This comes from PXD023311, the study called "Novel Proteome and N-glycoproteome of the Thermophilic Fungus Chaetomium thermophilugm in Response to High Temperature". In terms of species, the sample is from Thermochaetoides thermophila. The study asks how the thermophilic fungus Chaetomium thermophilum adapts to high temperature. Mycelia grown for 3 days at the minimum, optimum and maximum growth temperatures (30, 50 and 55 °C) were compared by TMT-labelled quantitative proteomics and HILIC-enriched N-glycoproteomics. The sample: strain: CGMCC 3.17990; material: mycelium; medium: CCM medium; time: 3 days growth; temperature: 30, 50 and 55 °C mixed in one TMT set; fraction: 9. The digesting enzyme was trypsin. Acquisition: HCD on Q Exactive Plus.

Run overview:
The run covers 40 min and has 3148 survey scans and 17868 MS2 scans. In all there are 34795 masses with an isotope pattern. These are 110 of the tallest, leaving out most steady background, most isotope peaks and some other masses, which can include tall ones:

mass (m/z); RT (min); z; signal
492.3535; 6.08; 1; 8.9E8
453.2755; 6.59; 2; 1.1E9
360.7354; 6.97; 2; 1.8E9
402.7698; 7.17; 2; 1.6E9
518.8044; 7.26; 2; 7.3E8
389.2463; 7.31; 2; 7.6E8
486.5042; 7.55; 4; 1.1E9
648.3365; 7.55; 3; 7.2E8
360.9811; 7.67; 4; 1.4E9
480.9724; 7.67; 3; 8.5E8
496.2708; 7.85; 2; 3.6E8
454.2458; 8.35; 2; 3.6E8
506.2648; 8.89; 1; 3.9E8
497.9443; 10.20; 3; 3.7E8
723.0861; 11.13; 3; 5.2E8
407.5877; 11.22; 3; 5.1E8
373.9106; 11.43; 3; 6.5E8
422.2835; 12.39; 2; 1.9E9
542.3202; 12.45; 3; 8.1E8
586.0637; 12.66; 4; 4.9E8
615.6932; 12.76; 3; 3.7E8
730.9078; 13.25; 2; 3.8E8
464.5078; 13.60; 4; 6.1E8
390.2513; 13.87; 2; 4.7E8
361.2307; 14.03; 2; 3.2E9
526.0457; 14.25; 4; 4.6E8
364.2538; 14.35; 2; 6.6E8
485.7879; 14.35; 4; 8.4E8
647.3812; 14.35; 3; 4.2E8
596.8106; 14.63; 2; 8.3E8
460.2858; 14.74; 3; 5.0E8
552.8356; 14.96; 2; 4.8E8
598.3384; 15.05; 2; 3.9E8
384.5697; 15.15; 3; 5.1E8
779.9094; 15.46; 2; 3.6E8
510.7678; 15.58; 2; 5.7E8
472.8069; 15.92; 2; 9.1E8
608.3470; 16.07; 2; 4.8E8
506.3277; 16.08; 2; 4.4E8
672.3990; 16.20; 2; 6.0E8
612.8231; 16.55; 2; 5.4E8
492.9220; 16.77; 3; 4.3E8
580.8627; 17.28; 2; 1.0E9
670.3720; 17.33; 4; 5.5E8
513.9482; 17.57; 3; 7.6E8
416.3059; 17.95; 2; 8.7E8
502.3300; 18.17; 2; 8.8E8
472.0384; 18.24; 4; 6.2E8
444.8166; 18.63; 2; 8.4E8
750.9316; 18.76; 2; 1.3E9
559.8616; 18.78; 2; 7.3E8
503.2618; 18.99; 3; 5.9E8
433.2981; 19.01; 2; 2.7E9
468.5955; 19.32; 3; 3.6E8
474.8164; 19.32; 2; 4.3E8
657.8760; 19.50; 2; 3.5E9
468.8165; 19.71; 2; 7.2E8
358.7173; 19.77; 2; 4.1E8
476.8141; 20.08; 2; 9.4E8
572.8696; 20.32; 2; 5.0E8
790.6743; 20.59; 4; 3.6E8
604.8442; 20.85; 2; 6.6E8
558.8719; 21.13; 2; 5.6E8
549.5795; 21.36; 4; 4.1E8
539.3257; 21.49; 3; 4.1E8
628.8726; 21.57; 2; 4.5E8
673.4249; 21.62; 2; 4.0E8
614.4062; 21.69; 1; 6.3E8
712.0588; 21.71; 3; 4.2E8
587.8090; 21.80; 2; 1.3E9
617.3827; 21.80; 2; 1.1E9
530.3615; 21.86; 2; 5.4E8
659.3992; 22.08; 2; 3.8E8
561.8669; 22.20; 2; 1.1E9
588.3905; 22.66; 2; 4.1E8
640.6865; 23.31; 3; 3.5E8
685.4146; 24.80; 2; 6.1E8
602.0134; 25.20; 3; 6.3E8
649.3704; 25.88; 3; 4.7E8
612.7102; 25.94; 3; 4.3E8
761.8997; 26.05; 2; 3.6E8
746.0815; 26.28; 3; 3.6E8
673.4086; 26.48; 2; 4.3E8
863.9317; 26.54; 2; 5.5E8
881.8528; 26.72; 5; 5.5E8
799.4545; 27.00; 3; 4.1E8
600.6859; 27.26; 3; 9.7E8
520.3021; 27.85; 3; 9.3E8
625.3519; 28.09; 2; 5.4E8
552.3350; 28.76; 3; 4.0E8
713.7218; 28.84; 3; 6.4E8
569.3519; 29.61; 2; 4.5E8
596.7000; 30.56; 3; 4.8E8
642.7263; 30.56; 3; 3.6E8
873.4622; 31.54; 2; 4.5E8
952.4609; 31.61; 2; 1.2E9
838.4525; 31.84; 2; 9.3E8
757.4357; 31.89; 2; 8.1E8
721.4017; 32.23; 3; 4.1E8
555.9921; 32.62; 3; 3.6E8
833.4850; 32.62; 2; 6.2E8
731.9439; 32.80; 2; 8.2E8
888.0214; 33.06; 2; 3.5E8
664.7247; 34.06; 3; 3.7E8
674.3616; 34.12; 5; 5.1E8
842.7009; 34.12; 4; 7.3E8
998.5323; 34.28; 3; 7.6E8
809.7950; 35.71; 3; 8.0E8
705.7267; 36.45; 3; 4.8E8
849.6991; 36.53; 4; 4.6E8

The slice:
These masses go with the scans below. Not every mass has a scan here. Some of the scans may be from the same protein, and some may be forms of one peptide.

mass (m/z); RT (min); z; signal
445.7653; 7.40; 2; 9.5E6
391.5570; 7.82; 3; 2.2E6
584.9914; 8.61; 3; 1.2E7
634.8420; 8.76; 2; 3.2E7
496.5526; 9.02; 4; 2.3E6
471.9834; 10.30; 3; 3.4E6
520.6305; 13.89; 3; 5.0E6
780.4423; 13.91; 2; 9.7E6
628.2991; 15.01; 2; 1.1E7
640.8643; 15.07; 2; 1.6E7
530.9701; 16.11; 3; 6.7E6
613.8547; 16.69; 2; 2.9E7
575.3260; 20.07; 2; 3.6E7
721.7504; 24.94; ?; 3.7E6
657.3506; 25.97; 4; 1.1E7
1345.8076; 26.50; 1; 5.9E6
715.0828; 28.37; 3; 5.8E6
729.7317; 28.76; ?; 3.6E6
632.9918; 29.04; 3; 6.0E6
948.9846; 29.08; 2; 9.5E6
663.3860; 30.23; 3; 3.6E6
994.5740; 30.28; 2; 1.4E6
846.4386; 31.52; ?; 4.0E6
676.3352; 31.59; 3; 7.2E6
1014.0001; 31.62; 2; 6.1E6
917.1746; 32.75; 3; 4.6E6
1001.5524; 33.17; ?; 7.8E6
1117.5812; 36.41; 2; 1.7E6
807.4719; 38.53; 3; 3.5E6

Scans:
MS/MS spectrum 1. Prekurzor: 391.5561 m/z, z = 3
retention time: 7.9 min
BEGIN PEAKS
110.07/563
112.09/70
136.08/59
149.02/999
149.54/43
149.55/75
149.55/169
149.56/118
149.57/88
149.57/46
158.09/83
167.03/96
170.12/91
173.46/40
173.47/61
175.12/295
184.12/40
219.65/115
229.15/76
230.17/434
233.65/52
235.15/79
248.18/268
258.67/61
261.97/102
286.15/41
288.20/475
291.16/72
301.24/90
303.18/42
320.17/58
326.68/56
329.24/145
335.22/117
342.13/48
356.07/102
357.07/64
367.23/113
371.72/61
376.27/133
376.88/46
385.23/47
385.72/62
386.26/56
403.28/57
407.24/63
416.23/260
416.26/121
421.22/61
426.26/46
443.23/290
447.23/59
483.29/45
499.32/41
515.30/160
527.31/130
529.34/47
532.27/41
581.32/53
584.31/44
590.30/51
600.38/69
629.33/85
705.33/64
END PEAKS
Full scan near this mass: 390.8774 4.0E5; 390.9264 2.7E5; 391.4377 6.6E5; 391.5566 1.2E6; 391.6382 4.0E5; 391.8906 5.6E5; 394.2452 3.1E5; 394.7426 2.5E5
Ion assignments:
- imm R-NH3, 112.09
- y1-NH3, 158.09
- y1, 175.12
- intact tag, 230.17
- y2, 288.20
- b5++, 385.72
- b2-NH3, 426.26
- b6++, 443.23
- b3-NH3, 527.31
- y4, 532.27
- y5, 629.33
Rank 1: [+229.1629]-RGTPEDLR (prob. 80%)

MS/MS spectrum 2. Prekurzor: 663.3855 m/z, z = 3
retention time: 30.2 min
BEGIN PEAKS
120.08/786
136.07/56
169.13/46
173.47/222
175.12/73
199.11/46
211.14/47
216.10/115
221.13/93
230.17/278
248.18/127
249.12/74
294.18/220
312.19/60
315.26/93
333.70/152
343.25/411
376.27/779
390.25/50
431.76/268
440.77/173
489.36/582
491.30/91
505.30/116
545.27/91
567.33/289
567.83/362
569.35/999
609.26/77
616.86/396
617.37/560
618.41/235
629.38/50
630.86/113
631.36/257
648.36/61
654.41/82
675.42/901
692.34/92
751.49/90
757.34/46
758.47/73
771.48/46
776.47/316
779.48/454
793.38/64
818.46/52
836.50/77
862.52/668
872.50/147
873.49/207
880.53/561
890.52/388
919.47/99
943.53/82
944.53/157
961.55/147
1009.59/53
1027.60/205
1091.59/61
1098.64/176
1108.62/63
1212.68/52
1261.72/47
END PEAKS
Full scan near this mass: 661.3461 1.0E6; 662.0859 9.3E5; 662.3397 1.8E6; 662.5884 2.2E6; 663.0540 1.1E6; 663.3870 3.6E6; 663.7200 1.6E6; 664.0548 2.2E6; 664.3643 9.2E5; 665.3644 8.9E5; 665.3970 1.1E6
Ion assignments:
- imm F, 120.08
- internal PL, 211.14
- internal NT, 216.10
- internal TF-CO, 221.13
- intact tag, 230.17
- internal TF, 249.12
- internal PLT-H2O, 294.18
- internal PLT, 312.19
- a1, 315.26
- b1, 343.25
- y1, 376.27
- y2, 489.36
- b3, 569.35
- y3, 618.41
- y4, 675.42
- a5, 751.49
- y5-H2O, 758.47
- y5, 776.47
- b5, 779.48
- b6-H2O, 862.52
- y6-H2O, 872.50
- y6-NH3, 873.49
- b6, 880.53
- y6, 890.52
- y7-H2O, 943.53
- y7-NH3, 944.53
- y7, 961.55
- b7-H2O, 1009.59
- b7, 1027.60
- y8-NH3, 1091.59
- b8, 1098.64
- y8, 1108.62
- b9, 1212.68
Rank 1: [+229.1629]-IPEPLTFANTGELK[+229.1629] (prob. 99%)

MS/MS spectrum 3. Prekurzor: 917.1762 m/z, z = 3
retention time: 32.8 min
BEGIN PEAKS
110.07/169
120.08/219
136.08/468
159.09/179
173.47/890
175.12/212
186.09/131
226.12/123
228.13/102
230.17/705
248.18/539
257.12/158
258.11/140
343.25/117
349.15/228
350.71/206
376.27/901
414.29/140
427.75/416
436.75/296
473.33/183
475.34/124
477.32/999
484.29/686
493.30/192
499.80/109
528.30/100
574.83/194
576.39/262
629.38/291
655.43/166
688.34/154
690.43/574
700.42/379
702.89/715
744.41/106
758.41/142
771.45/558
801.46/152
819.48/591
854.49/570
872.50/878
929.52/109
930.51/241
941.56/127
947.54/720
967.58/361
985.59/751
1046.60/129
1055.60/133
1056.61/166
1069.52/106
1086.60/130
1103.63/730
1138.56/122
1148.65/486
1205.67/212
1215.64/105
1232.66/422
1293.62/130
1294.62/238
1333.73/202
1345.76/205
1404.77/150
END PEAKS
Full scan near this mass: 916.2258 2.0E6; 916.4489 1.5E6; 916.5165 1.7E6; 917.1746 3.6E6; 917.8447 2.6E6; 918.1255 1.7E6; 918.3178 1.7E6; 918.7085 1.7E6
Ion assignments:
- imm Y, 136.08
- internal GQ, 186.09
- internal VQ, 228.13
- intact tag, 230.17
- internal GQA, 257.12
- internal QE, 258.11
- b1, 343.25
- internal YGQ, 349.15
- y1, 376.27
- b2, 414.29
- a3, 473.33
- y2, 477.32
- y3, 576.39
- b4, 629.38
- y4, 690.43
- b5, 700.42
- b6, 771.45
- y5-H2O, 801.46
- y5, 819.48
- b7-H2O, 854.49
- b7, 872.50
- y6-H2O, 929.52
- y6-NH3, 930.51
- y6, 947.54
- b8-H2O, 967.58
- b8, 985.59
- y7, 1046.60
- y8-NH3, 1086.60
- y8, 1103.63
- b9, 1148.65
- b10, 1205.67
- y9-NH3, 1215.64
- y9, 1232.66
- b11, 1333.73
- y10, 1345.76
- b12, 1404.77
Rank 1: [+229.1629]-LASQAATLYGQALEGVQENVTK[+229.1629] (prob. 99%)

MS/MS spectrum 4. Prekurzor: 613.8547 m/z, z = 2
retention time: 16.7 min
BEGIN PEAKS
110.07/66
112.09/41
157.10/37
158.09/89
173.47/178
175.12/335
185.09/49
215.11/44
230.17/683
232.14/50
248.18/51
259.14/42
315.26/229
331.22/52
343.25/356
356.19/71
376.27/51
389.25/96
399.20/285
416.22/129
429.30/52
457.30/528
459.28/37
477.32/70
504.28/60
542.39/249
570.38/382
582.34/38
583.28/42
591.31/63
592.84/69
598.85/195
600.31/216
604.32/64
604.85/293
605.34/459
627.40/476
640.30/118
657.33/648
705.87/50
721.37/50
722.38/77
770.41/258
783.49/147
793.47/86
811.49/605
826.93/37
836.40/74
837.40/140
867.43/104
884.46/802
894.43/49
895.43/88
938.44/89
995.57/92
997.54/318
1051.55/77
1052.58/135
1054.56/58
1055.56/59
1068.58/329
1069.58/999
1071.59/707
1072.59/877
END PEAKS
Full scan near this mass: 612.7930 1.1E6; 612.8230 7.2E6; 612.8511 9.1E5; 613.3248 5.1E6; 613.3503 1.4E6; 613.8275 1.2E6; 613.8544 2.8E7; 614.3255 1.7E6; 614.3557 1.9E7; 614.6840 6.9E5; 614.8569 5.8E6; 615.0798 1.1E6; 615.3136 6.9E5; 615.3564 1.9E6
Ion assignments:
- imm R-NH3, 112.09
- internal PS-CO, 157.10
- y1-NH3, 158.09
- y1, 175.12
- internal PS, 185.09
- y2-NH3, 215.11
- intact tag, 230.17
- y2, 232.14
- a1, 315.26
- b1, 343.25
- y4-NH3, 399.20
- y4, 416.22
- a2, 429.30
- b2, 457.30
- a3, 542.39
- b3, 570.38
- y6-NH3, 583.28
- y6, 600.31
- precursor-H2O++, 604.85
- precursor-NH3++, 605.34
- b4, 627.40
- y7-NH3, 640.30
- y7, 657.33
- y8, 770.41
- a6, 783.49
- b6-H2O, 793.47
- b6, 811.49
- y9-NH3, 867.43
- y9, 884.46
- b8, 995.57
- b9, 1052.58
Rank 1: [+229.1629]-LNIGPSPSGR (prob. 99%)
Looks chimeric with: [+229.1629]-TAGFDDTIR, 2+, precursor 612.82. Ions: y3 389.25, b3 459.28, y4 504.28, b5 721.37, b6 836.40, y8 894.43

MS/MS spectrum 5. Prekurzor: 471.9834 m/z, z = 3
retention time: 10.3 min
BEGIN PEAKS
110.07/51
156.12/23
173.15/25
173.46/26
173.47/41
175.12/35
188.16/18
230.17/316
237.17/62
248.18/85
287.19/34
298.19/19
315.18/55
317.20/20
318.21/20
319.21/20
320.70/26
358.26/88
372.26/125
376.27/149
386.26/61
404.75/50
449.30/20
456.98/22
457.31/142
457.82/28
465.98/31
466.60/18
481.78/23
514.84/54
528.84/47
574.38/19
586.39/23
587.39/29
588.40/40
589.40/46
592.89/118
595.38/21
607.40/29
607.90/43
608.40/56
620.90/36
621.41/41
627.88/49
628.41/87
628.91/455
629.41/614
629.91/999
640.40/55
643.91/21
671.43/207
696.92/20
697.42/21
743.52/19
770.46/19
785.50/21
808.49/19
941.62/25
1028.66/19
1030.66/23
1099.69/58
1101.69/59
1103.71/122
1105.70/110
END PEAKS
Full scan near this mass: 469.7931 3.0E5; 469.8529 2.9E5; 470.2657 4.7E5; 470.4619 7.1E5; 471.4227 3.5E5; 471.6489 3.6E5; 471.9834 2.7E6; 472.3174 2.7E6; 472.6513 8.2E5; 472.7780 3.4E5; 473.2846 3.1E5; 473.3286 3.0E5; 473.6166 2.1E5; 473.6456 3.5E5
Ion assignments:
- intact tag, 230.17
- y2++, 237.17
- b1, 287.19
- a2, 358.26
- b3++, 372.26
- y1, 376.27
- b2, 386.26
- precursor-H2O+++, 465.98
- y5++, 514.84
- y3, 574.38
- y4, 671.43
- b3, 743.52
- b5, 941.62
Rank 1: [+229.1629]-GVK[+229.1629]PTPK[+229.1629] (prob. 99%)

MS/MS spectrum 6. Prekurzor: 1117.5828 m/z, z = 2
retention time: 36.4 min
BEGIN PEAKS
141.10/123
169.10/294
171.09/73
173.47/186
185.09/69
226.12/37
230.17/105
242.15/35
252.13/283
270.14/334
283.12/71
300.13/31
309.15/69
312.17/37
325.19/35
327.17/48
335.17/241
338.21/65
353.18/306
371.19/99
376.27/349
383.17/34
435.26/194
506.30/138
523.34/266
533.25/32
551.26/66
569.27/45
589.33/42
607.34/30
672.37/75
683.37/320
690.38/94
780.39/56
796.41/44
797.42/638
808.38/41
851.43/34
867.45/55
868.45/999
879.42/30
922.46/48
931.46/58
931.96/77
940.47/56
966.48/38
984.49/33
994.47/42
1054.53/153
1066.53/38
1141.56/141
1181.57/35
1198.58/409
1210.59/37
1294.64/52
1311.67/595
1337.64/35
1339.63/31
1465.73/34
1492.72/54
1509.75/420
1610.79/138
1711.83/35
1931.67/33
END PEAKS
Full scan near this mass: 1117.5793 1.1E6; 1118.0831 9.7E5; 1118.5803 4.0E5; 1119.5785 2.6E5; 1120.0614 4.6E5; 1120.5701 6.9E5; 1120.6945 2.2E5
Ion assignments: nothing assigned
Rank 1: no confident match

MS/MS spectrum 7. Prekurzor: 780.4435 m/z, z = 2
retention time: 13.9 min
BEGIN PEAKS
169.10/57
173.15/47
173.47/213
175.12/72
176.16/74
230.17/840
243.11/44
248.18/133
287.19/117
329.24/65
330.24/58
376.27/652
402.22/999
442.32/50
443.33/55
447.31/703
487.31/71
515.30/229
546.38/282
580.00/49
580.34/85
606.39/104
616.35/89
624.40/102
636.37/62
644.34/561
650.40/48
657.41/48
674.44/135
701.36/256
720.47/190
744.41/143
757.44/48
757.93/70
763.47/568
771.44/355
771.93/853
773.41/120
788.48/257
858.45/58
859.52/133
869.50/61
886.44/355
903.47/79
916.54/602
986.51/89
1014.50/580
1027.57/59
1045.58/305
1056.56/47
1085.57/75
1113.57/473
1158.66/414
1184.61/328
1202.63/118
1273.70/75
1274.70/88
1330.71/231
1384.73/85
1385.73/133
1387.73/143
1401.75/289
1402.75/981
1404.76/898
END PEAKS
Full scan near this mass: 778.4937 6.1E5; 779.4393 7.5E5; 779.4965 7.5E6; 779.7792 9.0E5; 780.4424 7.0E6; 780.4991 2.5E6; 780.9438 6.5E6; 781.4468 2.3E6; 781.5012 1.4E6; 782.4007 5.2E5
Ion assignments:
- intact tag, 230.17
- internal NQ, 243.11
- b1, 287.19
- y1, 376.27
- b2, 402.22
- y2, 447.31
- a3, 487.31
- b3, 515.30
- y3, 546.38
- a4, 616.35
- b4, 644.34
- y4-NH3, 657.41
- y4, 674.44
- b5, 701.36
- precursor-H2O++, 771.44
- precursor-NH3++, 771.93
- y5, 788.48
- a7, 858.45
- y6, 859.52
- b7, 886.44
- y7, 916.54
- a8, 986.51
- b8, 1014.50
- y8-H2O, 1027.57
- y8, 1045.58
- a9, 1085.57
- b9, 1113.57
- y9, 1158.66
- b10, 1184.61
- y10, 1273.70
- y10 13C, 1274.70
Rank 1: [+229.1629]-GDIEGANQVAK[+229.1629] (prob. 99%)

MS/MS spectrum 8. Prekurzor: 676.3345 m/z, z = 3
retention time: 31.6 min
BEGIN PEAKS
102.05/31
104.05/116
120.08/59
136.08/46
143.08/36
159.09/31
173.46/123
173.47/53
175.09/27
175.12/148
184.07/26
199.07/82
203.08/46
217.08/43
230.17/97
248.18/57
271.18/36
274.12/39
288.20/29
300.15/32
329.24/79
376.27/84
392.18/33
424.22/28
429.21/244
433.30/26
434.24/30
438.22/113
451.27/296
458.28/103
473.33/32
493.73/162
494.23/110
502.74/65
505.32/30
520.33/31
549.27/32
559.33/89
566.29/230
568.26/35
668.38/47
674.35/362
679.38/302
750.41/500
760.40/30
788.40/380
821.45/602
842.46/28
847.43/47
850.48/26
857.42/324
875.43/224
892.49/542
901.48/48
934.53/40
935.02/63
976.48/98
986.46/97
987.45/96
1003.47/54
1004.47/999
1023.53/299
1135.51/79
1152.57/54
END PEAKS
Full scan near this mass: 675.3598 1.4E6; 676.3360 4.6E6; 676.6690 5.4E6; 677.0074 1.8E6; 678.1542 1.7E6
Ion assignments:
- imm E, 102.05
- imm M, 104.05
- imm Y, 136.08
- internal AA, 143.08
- internal MA-CO, 175.09
- y1, 175.12
- internal TD-H2O, 199.07
- internal MA, 203.08
- internal TD, 217.08
- intact tag, 230.17
- y2-NH3, 271.18
- internal MAA, 274.12
- y2, 288.20
- internal ALD, 300.15
- b1, 329.24
- internal LDY, 392.18
- y3-NH3, 434.24
- y3, 451.27
- b2, 458.28
- y4-NH3, 549.27
- b3, 559.33
- y4, 566.29
- b4, 674.35
- y5, 679.38
- y6, 750.41
- a5, 760.40
- b5, 788.40
- y7, 821.45
- a6, 847.43
- b6-H2O, 857.42
- b6, 875.43
- y8, 892.49
- a7, 976.48
- b7-H2O, 986.46
- b7-NH3, 987.45
- b7, 1004.47
- y9, 1023.53
- b8, 1135.51
- y10, 1152.57
Rank 1: [+229.1629]-VETDNSEMAAALDYLR (prob. 99%)

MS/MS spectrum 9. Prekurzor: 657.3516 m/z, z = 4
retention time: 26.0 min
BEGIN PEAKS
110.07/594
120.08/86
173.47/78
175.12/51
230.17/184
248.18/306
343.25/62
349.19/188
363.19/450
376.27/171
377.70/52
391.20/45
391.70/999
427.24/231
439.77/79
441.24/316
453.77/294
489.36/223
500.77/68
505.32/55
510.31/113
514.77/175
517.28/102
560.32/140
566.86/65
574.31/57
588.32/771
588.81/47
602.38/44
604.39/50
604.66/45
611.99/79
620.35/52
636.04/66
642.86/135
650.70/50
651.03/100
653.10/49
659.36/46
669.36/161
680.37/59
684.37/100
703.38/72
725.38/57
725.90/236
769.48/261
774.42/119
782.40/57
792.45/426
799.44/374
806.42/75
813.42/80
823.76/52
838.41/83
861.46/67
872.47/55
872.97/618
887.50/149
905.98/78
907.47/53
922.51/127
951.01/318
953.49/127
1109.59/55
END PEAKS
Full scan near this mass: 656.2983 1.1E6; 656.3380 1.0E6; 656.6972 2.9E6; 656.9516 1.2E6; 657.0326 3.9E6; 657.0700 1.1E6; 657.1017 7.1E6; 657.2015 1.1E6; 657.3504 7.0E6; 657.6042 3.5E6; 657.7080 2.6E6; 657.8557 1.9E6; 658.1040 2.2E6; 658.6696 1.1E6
Ion assignments: nothing assigned
Rank 1: unknown

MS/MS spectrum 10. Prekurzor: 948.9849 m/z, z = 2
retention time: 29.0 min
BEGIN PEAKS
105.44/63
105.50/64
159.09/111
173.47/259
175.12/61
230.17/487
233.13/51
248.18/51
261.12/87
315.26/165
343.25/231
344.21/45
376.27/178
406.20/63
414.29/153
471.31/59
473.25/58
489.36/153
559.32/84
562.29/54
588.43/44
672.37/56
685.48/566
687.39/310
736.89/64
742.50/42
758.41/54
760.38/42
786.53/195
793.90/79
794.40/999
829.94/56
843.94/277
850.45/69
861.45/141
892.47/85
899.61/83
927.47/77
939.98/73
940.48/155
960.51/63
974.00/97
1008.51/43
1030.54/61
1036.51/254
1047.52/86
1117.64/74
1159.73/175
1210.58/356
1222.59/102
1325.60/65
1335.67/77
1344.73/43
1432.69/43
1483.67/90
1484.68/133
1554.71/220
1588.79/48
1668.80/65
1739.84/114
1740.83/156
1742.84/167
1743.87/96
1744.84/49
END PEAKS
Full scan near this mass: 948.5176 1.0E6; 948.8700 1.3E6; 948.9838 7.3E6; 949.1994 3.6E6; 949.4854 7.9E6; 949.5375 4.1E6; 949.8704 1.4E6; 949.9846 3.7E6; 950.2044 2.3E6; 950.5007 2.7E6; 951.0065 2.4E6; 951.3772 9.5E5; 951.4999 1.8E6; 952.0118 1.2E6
Ion assignments:
- imm W, 159.09
- y1, 175.12
- intact tag, 230.17
- a1, 315.26
- b1, 343.25
- y4, 406.20
- b2, 414.29
- b3, 471.31
- y6, 562.29
- b5, 687.39
- b6, 850.45
- y8, 861.45
- precursor-H2O++, 939.98
- precursor-NH3++, 940.48
- a8, 1008.51
- b8, 1036.51
- y10, 1047.52
- y11, 1210.58
- b9, 1222.59
- y12, 1325.60
- b10, 1335.67
- y14, 1483.67
- y14 13C, 1484.68
- y15, 1554.71
Rank 1: [+229.1629]-LAGTDYGEWLGVSSGR (prob. 99%)
Looks chimeric with: [+229.1629]-NEWTK[+229.1629]PEEDVPYLTPVLK[+229.1629], 3+, precursor 949.20. Ions: y1 376.27, b2 473.25, y2 489.36, y3 588.43, y4 685.48, b4 760.38, y5 786.53, y6 899.61, b5 1117.64, y8 1159.73

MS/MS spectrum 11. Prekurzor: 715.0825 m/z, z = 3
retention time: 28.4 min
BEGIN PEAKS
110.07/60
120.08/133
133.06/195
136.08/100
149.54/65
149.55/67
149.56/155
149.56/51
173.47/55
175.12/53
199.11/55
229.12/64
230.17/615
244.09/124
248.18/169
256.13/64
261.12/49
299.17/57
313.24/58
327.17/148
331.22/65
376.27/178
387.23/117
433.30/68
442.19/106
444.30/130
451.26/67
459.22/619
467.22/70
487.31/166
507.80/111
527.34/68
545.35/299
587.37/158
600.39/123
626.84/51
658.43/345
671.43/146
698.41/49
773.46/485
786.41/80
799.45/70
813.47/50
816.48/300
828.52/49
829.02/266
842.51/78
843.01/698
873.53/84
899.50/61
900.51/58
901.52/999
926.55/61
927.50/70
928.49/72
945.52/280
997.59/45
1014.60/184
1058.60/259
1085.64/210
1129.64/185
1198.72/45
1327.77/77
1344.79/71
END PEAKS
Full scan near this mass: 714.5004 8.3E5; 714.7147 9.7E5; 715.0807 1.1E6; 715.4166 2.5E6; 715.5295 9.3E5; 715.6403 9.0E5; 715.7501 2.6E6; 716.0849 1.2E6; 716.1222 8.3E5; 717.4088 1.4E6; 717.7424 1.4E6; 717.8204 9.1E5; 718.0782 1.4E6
Ion assignments:
- y1, 133.06
- internal PT, 199.11
- internal LD, 229.12
- intact tag, 230.17
- y3-NH3, 244.09
- internal PTG, 256.13
- y3, 261.12
- internal PTGA, 327.17
- b1, 331.22
- y5-NH3, 442.19
- b2, 444.30
- y5, 459.22
- internal EK[+229.1629], 487.31
- b3-H2O, 527.34
- b3, 545.35
- internal LEK[+229.1629], 600.39
- b4, 658.43
- internal ALEK[+229.1629], 671.43
- b5, 773.46
- y6-NH3, 799.45
- y6, 816.48
- b11++, 843.01
- a6, 873.53
- b6, 901.52
- y7-H2O, 927.50
- y7-NH3, 928.49
- y7, 945.52
- b7, 1014.60
- y8, 1058.60
- b8, 1085.64
- y9, 1129.64
- b9, 1198.72
- b10, 1327.77
Rank 1: [+229.1629]-TLTLDQLALEK[+229.1629]PTGAN (prob. 99%)

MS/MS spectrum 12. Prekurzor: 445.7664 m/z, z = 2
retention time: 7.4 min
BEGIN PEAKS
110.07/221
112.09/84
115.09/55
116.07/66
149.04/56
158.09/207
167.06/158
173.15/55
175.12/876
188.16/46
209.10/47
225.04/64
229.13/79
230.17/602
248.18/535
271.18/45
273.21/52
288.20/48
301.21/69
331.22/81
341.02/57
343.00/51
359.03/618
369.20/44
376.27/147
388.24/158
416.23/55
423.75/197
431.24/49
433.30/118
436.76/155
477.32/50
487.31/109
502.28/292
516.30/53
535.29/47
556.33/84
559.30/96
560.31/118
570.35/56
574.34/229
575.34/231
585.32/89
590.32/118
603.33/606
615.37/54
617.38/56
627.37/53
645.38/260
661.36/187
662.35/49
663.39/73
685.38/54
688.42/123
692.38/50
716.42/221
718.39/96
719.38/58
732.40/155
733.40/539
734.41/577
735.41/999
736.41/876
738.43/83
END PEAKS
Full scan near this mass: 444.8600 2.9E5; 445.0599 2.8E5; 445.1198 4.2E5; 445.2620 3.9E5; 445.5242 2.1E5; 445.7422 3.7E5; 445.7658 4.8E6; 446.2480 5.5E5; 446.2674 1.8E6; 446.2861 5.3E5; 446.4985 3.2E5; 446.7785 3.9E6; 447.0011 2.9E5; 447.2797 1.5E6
Ion assignments:
- imm R-NH3, 112.09
- y1-NH3, 158.09
- y1, 175.12
- y2-NH3, 229.13
- intact tag, 230.17
- a1, 273.21
- b1, 301.21
- b2, 388.24
- precursor-H2O++, 436.76
- b3, 487.31
- b4-H2O, 556.33
- b4, 574.34
- y6, 590.32
- a5, 617.38
- b5-H2O, 627.37
- b5, 645.38
- a6, 688.42
- b6, 716.42
Rank 1: [+229.1629]-ASVSAAR (prob. 80%)

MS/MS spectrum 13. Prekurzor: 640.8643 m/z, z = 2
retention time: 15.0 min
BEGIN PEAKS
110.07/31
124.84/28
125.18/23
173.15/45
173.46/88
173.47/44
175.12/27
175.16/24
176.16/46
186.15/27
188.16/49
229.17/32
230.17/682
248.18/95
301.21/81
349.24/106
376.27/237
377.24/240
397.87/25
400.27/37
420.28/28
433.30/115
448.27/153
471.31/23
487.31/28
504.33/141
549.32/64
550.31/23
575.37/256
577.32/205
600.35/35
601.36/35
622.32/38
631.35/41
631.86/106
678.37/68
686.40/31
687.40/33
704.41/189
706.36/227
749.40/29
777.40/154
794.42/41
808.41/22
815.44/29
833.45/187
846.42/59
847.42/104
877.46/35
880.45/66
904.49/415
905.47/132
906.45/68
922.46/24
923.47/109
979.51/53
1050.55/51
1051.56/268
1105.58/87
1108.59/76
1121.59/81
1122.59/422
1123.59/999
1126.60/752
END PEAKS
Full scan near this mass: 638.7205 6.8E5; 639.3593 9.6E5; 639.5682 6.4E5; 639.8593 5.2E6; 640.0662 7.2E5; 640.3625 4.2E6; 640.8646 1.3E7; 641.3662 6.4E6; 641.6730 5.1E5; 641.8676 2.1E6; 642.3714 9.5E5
Ion assignments:
- intact tag, 230.17
- a1, 349.24
- y1, 376.27
- b1, 377.24
- a2, 420.28
- b2, 448.27
- y2-NH3, 487.31
- y2, 504.33
- a3, 549.32
- y3, 575.37
- b3, 577.32
- precursor-H2O++, 631.86
- a4, 678.37
- y4-H2O, 686.40
- y4, 704.41
- b4, 706.36
- a5, 749.40
- b5, 777.40
- y5-H2O, 815.44
- y5, 833.45
- y6, 904.49
Rank 1: [+229.1629]-FAEEAQK[+229.1629] (prob. 99%)

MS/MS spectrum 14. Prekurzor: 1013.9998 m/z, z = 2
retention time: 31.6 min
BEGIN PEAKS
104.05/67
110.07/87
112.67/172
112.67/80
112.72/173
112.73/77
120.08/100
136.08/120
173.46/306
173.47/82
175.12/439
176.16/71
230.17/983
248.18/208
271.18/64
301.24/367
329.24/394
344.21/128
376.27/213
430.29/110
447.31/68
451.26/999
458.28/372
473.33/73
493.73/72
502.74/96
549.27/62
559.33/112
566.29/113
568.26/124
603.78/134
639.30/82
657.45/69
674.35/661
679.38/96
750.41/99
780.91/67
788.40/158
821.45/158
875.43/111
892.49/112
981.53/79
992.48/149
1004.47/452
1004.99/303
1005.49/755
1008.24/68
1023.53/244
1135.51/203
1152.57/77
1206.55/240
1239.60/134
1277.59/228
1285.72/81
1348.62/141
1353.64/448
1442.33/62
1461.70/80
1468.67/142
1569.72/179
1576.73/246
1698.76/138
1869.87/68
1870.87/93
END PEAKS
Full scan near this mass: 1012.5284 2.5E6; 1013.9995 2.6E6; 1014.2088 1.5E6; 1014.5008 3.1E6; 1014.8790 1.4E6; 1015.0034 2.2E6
The same neutral mass as scan 8, at another charge and at about the same time. The peaks in common include scan 8's y3, y4, y5, y6, y7, y8, y9 and y10.
Ion assignments:
- imm M, 104.05
- imm Y, 136.08
- y1, 175.12
- intact tag, 230.17
- y2-NH3, 271.18
- a1, 301.24
- b1, 329.24
- a2, 430.29
- y3, 451.26
- b2, 458.28
- y4-NH3, 549.27
- b3, 559.33
- y4, 566.29
- b4, 674.35
- y5, 679.38
- y6, 750.41
- b5, 788.40
- y7, 821.45
- b6, 875.43
- y8, 892.49
- b7, 1004.47
- precursor-H2O++, 1004.99
- precursor-NH3++, 1005.49
- y9, 1023.53
- b8, 1135.51
- y10, 1152.57
- b9, 1206.55
- y11, 1239.60
- b10, 1277.59
- b11, 1348.62
- y12, 1353.64
- b12, 1461.70
- y13, 1468.67
- y14, 1569.72
- b13, 1576.73
- y15, 1698.76
Rank 1: [+229.1629]-VETDNSEMAAALDYLR (prob. 99%)

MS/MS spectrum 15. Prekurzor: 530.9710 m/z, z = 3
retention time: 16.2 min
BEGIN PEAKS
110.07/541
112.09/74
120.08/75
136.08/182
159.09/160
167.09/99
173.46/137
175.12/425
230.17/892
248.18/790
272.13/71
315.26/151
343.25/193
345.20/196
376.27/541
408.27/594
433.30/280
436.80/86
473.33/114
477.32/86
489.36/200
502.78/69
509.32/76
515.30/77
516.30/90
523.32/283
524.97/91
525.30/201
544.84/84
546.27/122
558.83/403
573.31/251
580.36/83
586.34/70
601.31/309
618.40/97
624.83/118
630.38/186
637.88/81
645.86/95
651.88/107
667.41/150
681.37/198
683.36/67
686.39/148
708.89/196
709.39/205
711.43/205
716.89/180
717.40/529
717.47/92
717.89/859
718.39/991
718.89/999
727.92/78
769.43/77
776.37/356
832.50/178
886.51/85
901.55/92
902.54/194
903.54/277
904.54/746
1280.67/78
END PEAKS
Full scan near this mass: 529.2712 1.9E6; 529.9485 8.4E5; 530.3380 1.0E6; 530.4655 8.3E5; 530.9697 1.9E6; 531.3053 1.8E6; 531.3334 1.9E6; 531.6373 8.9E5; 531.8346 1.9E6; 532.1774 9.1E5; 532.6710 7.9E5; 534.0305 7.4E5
Ion assignments:
- imm R-NH3, 112.09
- imm W, 159.09
- y1, 175.12
- intact tag, 230.17
- y2-NH3, 272.13
- a1, 315.26
- b1, 343.25
- b3++, 408.27
- b5++, 523.32
- precursor-H2O+++, 524.97
- precursor-NH3+++, 525.30
- y4, 546.27
- b6++, 558.83
- y8++, 624.83
- b7++, 651.88
- b8++, 708.89
- b8++ 13C, 709.39
- y6, 776.37
Rank 1: [+229.1629]-LK[+229.1629]DTEAWNR (prob. 99%)

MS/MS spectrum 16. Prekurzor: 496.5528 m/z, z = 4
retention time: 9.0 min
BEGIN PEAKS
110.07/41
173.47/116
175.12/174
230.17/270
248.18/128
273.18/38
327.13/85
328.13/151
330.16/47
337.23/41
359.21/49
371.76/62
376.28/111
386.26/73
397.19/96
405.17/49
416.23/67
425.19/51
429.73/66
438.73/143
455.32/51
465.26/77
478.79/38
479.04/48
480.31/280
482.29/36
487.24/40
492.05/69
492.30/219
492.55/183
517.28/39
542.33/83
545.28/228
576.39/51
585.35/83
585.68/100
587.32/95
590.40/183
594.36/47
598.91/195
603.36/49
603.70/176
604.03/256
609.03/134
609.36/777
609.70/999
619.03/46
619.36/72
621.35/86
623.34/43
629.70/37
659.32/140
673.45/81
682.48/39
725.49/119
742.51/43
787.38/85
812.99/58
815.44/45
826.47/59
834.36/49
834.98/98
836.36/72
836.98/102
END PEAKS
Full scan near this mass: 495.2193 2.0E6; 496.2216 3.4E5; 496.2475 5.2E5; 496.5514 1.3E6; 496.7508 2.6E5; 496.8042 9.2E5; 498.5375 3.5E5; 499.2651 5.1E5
Ion assignments:
- y1, 175.12
- intact tag, 230.17
- b1, 359.21
- y4++, 371.76
- b2, 416.23
- y8+++, 480.31
- precursor-H2O++++, 492.05
- precursor-NH3++++, 492.30
- precursor-NH3++++ 13C, 492.55
- a3, 517.28
- y10+++, 542.33
- b3, 545.28
- y6-NH3++, 590.40
- y6++, 598.91
- b10+++, 603.70
- b10+++ 13C, 604.03
- b7++, 621.35
- b4, 659.32
- y4-NH3, 725.49
- y4, 742.51
- b5, 787.38
- y10++, 812.99
Rank 1: [+229.1629]-EGENQPK[+229.1629]PLK[+229.1629]R (prob. 99%)

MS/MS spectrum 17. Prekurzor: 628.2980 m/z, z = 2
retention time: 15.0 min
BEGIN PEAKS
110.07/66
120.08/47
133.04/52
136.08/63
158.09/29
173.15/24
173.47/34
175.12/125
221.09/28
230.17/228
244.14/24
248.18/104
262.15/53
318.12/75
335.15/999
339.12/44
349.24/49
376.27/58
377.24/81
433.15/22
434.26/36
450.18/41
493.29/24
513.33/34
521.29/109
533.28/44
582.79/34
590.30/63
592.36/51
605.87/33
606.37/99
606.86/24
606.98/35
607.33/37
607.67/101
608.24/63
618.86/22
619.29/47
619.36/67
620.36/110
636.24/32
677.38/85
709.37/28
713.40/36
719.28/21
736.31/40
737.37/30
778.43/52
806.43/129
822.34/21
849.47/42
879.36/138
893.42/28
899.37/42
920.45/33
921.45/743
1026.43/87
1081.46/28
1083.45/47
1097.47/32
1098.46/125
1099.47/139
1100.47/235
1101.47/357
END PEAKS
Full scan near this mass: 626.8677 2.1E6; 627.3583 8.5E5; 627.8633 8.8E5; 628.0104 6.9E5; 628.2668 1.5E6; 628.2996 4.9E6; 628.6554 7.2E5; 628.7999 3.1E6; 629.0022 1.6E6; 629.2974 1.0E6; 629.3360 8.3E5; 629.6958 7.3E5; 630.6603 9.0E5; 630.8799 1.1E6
Ion assignments:
- imm F, 120.08
- imm C(cam), 133.04
- y1-NH3, 158.09
- y1, 175.12
- intact tag, 230.17
- y2-NH3, 318.12
- y2, 335.15
- a1, 349.24
- b1, 377.24
- y3-NH3, 433.15
- b2, 434.26
- y3, 450.18
- a3, 493.29
- b3, 521.29
- a4, 592.36
- precursor-H2O++, 619.29
- b4, 620.36
- y5, 636.24
- b5, 677.38
- a6, 778.43
- b6, 806.43
- y7, 822.34
- y8, 879.36
- b7, 921.45
Rank 1: [+229.1629]-FGSVGEDC[+57.0215]R (prob. 99%)

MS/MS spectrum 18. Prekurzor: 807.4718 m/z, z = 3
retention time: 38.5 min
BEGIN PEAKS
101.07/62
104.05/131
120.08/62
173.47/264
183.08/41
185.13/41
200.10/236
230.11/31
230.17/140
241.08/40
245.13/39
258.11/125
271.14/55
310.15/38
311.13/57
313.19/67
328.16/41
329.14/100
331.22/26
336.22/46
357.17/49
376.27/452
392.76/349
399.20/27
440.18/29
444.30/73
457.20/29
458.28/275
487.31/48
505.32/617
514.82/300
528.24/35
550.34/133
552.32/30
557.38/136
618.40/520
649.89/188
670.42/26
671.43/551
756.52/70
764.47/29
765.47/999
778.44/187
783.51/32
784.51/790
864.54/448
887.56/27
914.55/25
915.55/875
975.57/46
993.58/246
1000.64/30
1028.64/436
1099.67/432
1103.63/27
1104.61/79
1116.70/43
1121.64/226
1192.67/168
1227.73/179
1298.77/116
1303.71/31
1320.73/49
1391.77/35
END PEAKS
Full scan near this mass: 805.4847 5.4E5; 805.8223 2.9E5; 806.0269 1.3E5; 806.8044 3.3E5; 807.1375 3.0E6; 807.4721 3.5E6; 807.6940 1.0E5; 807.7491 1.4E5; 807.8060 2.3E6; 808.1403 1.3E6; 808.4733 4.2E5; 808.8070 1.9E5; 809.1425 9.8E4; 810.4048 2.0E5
Ion assignments:
- imm Q, 101.07
- imm M, 104.05
- imm F, 120.08
- internal LA, 185.13
- internal AQ, 200.10
- internal QE-CO, 230.11
- intact tag, 230.17
- internal IM, 245.13
- internal QE, 258.11
- internal AQA, 271.14
- internal AQE-H2O, 311.13
- internal LAQ, 313.19
- internal QAQ, 328.16
- internal AQE, 329.14
- b1, 331.22
- internal QEV, 357.17
- y1, 376.27
- internal AQAQ, 399.20
- b2, 444.30
- internal QAQE, 457.20
- y2-H2O, 487.31
- y2, 505.32
- y7-H2O++, 552.32
- b3, 557.38
- y3, 618.40
- b4, 671.43
- a5, 756.52
- y4, 765.47
- b5, 784.51
- y5, 864.54
- a6, 887.56
- b6, 915.55
- y6-H2O, 975.57
- y6, 993.58
- a7, 1000.64
- b7, 1028.64
- b8, 1099.67
- y7-H2O, 1103.63
- y7-NH3, 1104.61
- y7, 1121.64
- y8, 1192.67
- b9, 1227.73
- b10, 1298.77
- y9-NH3, 1303.71
- y9, 1320.73
- y10, 1391.77
Rank 1: [+229.1629]-TLINIMLAQAQEVFLEK[+229.1629] at M+1 (prob. 99%)

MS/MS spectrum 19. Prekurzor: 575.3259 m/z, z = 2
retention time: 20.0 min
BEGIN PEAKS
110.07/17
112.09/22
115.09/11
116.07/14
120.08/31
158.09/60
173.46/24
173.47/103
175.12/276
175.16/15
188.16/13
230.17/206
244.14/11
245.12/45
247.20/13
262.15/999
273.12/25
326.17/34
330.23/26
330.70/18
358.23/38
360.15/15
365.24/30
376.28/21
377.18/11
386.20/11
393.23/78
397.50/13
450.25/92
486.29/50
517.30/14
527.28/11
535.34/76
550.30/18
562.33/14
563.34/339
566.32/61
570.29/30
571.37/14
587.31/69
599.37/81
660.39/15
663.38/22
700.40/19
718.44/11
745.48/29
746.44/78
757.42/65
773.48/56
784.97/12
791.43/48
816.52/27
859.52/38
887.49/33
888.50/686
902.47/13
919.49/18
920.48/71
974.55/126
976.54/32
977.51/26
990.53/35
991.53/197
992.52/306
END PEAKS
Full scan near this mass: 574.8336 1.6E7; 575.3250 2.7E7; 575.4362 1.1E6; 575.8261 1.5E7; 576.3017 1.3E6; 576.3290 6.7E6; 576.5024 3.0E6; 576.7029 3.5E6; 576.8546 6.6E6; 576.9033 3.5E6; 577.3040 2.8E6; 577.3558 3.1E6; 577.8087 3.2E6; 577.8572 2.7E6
Ion assignments:
- imm R-NH3, 112.09
- y1-NH3, 158.09
- y1, 175.12
- intact tag, 230.17
- y2-H2O, 244.14
- y2-NH3, 245.12
- y2, 262.15
- internal PLD, 326.17
- y3-NH3, 360.15
- a1, 365.24
- y3, 377.18
- b1, 393.23
- b2, 450.25
- a3, 535.34
- b3, 563.34
- precursor-H2O++, 566.32
- y5-NH3, 570.29
- y5, 587.31
- b4, 660.39
- y6, 700.40
- a5, 745.48
- y7, 757.42
- b5, 773.48
- b6, 888.50
Rank 1: [+229.1629]-YGLPLDSR (prob. 99%)
Looks chimeric with: [+229.1629]-QQLFLDR, 2+, precursor 574.83. Ions: b2 486.29, y4 550.30, b3 599.37, y5 663.38, b4 746.44, y6 791.43, b5 859.52, b6 974.55

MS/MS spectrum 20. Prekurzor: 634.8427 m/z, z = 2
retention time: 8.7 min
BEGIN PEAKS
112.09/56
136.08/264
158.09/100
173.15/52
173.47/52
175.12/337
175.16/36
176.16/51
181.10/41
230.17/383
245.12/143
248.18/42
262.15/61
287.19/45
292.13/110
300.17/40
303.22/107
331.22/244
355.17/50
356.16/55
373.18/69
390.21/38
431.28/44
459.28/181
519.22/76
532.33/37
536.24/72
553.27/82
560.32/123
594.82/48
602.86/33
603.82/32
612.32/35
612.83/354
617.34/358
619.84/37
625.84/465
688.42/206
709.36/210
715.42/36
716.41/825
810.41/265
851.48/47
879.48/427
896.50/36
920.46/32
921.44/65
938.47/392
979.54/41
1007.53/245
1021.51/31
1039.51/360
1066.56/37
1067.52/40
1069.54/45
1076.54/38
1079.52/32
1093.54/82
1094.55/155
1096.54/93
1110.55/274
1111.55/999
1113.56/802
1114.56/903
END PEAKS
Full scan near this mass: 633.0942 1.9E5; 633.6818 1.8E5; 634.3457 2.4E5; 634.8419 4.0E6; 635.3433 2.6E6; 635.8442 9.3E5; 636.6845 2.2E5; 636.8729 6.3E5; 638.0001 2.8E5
Ion assignments:
- imm R-NH3, 112.09
- imm Y, 136.08
- y1-NH3, 158.09
- y1, 175.12
- intact tag, 230.17
- y2-NH3, 245.12
- y2, 262.15
- internal YQ, 292.13
- a1, 303.22
- b1, 331.22
- y3-NH3, 373.18
- y3, 390.21
- a2, 431.28
- b2, 459.28
- a3, 532.33
- y4-NH3, 536.24
- y4, 553.27
- b3, 560.32
- b4, 617.34
- precursor-H2O++, 625.84
- a5, 688.42
- y6, 709.36
- b5, 716.41
- y7, 810.41
- a6, 851.48
- b6, 879.48
- y8-H2O, 920.46
- y8-NH3, 921.44
- y8, 938.47
- a7, 979.54
- b7, 1007.53
Rank 1: [+229.1629]-TQTGVYQSR (prob. 99%)

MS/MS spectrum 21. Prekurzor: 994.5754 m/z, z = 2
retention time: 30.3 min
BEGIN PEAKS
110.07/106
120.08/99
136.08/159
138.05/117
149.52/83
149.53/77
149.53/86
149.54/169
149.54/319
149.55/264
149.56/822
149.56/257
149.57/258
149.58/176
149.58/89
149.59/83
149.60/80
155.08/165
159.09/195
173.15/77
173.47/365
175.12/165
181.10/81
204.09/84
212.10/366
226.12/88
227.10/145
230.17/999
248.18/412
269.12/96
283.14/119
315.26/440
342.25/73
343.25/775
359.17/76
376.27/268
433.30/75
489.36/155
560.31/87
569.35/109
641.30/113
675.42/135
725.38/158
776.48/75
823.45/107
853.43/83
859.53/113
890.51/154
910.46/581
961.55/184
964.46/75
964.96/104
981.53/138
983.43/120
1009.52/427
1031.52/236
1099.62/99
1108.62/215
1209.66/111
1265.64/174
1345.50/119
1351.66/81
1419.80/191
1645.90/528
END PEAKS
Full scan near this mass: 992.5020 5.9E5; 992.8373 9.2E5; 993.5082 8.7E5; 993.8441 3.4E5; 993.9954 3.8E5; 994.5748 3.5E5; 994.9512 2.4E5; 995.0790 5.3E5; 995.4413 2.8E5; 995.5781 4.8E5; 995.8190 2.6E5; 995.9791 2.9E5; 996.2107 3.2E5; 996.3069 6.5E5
The same neutral mass as scan 2, in a different charge state and at about the same time. Recurring here: that scan's b3, y1, y2, y4, y5, y6, y7 and y8.
Ion assignments:
- imm F, 120.08
- intact tag, 230.17
- a1, 315.26
- b1, 343.25
- y1, 376.27
- y2, 489.36
- b3, 569.35
- y4, 675.42
- y5, 776.48
- y13++, 823.45
- y6, 890.51
- y7, 961.55
- y8, 1108.62
- y9, 1209.66
- y11, 1419.80
- y13, 1645.90
Rank 1: [+229.1629]-IPEPLTFANTGELK[+229.1629] (prob. 99%)

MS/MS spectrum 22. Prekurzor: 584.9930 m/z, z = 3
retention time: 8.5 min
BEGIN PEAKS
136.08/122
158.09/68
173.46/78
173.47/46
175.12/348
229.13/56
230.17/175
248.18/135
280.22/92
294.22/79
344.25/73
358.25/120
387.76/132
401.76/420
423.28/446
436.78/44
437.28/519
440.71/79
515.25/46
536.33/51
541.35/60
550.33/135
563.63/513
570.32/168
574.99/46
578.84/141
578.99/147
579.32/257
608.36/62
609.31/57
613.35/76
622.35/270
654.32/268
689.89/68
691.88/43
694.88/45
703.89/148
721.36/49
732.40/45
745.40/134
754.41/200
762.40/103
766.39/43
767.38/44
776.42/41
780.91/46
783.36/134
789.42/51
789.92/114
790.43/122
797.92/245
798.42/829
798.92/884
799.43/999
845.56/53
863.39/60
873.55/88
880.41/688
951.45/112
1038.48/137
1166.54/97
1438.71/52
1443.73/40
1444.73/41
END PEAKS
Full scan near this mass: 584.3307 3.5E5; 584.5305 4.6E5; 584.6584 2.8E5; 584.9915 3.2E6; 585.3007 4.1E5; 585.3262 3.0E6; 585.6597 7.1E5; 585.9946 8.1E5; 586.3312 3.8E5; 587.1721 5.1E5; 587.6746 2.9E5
Ion assignments:
- imm Y, 136.08
- y1-NH3, 158.09
- y1, 175.12
- y2-NH3, 229.13
- intact tag, 230.17
- b1++, 294.22
- b2++, 358.25
- b3++, 401.76
- b4++, 437.28
- y8++, 440.71
- b6++, 550.33
- b7++, 578.84
- precursor-H2O+++, 578.99
- precursor-NH3+++, 579.32
- b8-H2O++, 613.35
- b8++, 622.35
- y6, 654.32
- b9-H2O++, 694.88
- b9++, 703.89
- b10-H2O++, 745.40
- b10++, 754.41
- y7, 783.36
- a4, 845.56
- y8-NH3, 863.39
- b4, 873.55
- y8, 880.41
- y9, 951.45
- y10, 1038.48
- y11, 1166.54
Rank 1: [+229.1629]-K[+229.1629]QSAPEGSYTAR (prob. 99%)

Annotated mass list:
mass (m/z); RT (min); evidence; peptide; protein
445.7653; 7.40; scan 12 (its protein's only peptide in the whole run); [+229.1629]-ASVSAAR (uncertain); SNAP receptor-like protein (G0S236), if the peptide is right (rests on one peptide)
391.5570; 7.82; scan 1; [+229.1629]-RGTPEDLR (uncertain); Putative ADP-ribosylation factor-binding protein (G0S2J7), if the peptide is right
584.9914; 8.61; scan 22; [+229.1629]-K[+229.1629]QSAPEGSYTAR; Histidine biosynthesis trifunctional protein (G0SF38)
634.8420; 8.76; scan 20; [+229.1629]-TQTGVYQSR; Histidine biosynthesis trifunctional protein (G0SF38)
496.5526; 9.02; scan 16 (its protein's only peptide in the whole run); [+229.1629]-EGENQPK[+229.1629]PLK[+229.1629]R; Methyltransferase type 11 domain-containing protein (G0RY59) (rests on one peptide)
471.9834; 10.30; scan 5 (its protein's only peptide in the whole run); [+229.1629]-GVK[+229.1629]PTPK[+229.1629]; 1,3-beta-glucanosyltransferase (G0S249) (rests on one peptide)
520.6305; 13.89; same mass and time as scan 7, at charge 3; [+229.1629]-GDIEGANQVAK[+229.1629]; Putative ADP-ribosylation factor-binding protein (G0S2J7)
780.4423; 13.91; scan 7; [+229.1629]-GDIEGANQVAK[+229.1629]; Putative ADP-ribosylation factor-binding protein (G0S2J7)
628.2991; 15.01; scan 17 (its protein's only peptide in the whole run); [+229.1629]-FGSVGEDC[+57.0215]R; Uncharacterized protein (G0S8Z4) (rests on one peptide)
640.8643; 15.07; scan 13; [+229.1629]-FAEEAQK[+229.1629]; Putative ADP-ribosylation factor-binding protein (G0S2J7)
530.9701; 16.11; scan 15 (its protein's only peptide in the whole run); [+229.1629]-LK[+229.1629]DTEAWNR; Probable vacuolar protein sorting-associated protein 16 homolog (G0S6M7) (rests on one peptide)
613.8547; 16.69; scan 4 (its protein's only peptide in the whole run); [+229.1629]-LNIGPSPSGR; Uncharacterized protein (G0SC49) (rests on one peptide)
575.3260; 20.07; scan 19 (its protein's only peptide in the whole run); [+229.1629]-YGLPLDSR; Glutaminase-like protein (G0SE26) (rests on one peptide)
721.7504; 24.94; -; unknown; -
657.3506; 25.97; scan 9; unknown; -
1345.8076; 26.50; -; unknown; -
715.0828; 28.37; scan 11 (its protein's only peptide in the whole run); [+229.1629]-TLTLDQLALEK[+229.1629]PTGAN; Ribosomal protein L18-like protein (G0S9B5) (rests on one peptide)
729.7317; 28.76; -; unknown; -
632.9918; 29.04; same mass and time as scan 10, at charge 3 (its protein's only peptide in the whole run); [+229.1629]-LAGTDYGEWLGVSSGR; Putative WD repeat protein (G0SAT9) (rests on one peptide)
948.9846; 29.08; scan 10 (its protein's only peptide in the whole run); [+229.1629]-LAGTDYGEWLGVSSGR; Putative WD repeat protein (G0SAT9) (rests on one peptide)
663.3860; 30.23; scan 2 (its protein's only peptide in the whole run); [+229.1629]-IPEPLTFANTGELK[+229.1629]; Putative sulfate transporter protein (G0SG21) (rests on one peptide)
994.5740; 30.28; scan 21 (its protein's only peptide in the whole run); [+229.1629]-IPEPLTFANTGELK[+229.1629]; Putative sulfate transporter protein (G0SG21) (rests on one peptide)
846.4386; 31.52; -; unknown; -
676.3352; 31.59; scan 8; [+229.1629]-VETDNSEMAAALDYLR; BRO domain-containing protein 1 (G0S639)
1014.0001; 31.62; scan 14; [+229.1629]-VETDNSEMAAALDYLR; BRO domain-containing protein 1 (G0S639)
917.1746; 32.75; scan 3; [+229.1629]-LASQAATLYGQALEGVQENVTK[+229.1629]; BRO domain-containing protein 1 (G0S639)
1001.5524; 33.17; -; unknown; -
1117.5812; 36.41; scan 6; unknown; -
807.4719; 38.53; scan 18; [+229.1629]-TLINIMLAQAQEVFLEK[+229.1629] at M+1; BRO domain-containing protein 1 (G0S639)

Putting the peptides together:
- Scans 3, 8, 14 and 18: 3 peptides of BRO domain-containing protein 1 (CTHT_0034070, G0S639, Chaetomium thermophilum). These scans cover residues 175-191, 205-226 and 402-417 of its 963 residues.
- Scans 7 and 13: 2 peptides of Putative ADP-ribosylation factor-binding protein (CTHT_0017470, G0S2J7, Chaetomium thermophilum). These scans cover residues 239-245 and 323-333 of its 644 residues. Scan 1 may belong here too.
- Scans 20 and 22: 2 peptides of Histidine biosynthesis trifunctional protein (CTHT_0060690, G0SF38, Chaetomium thermophilum). These scans cover residues 237-245 and 310-321 of its 869 residues.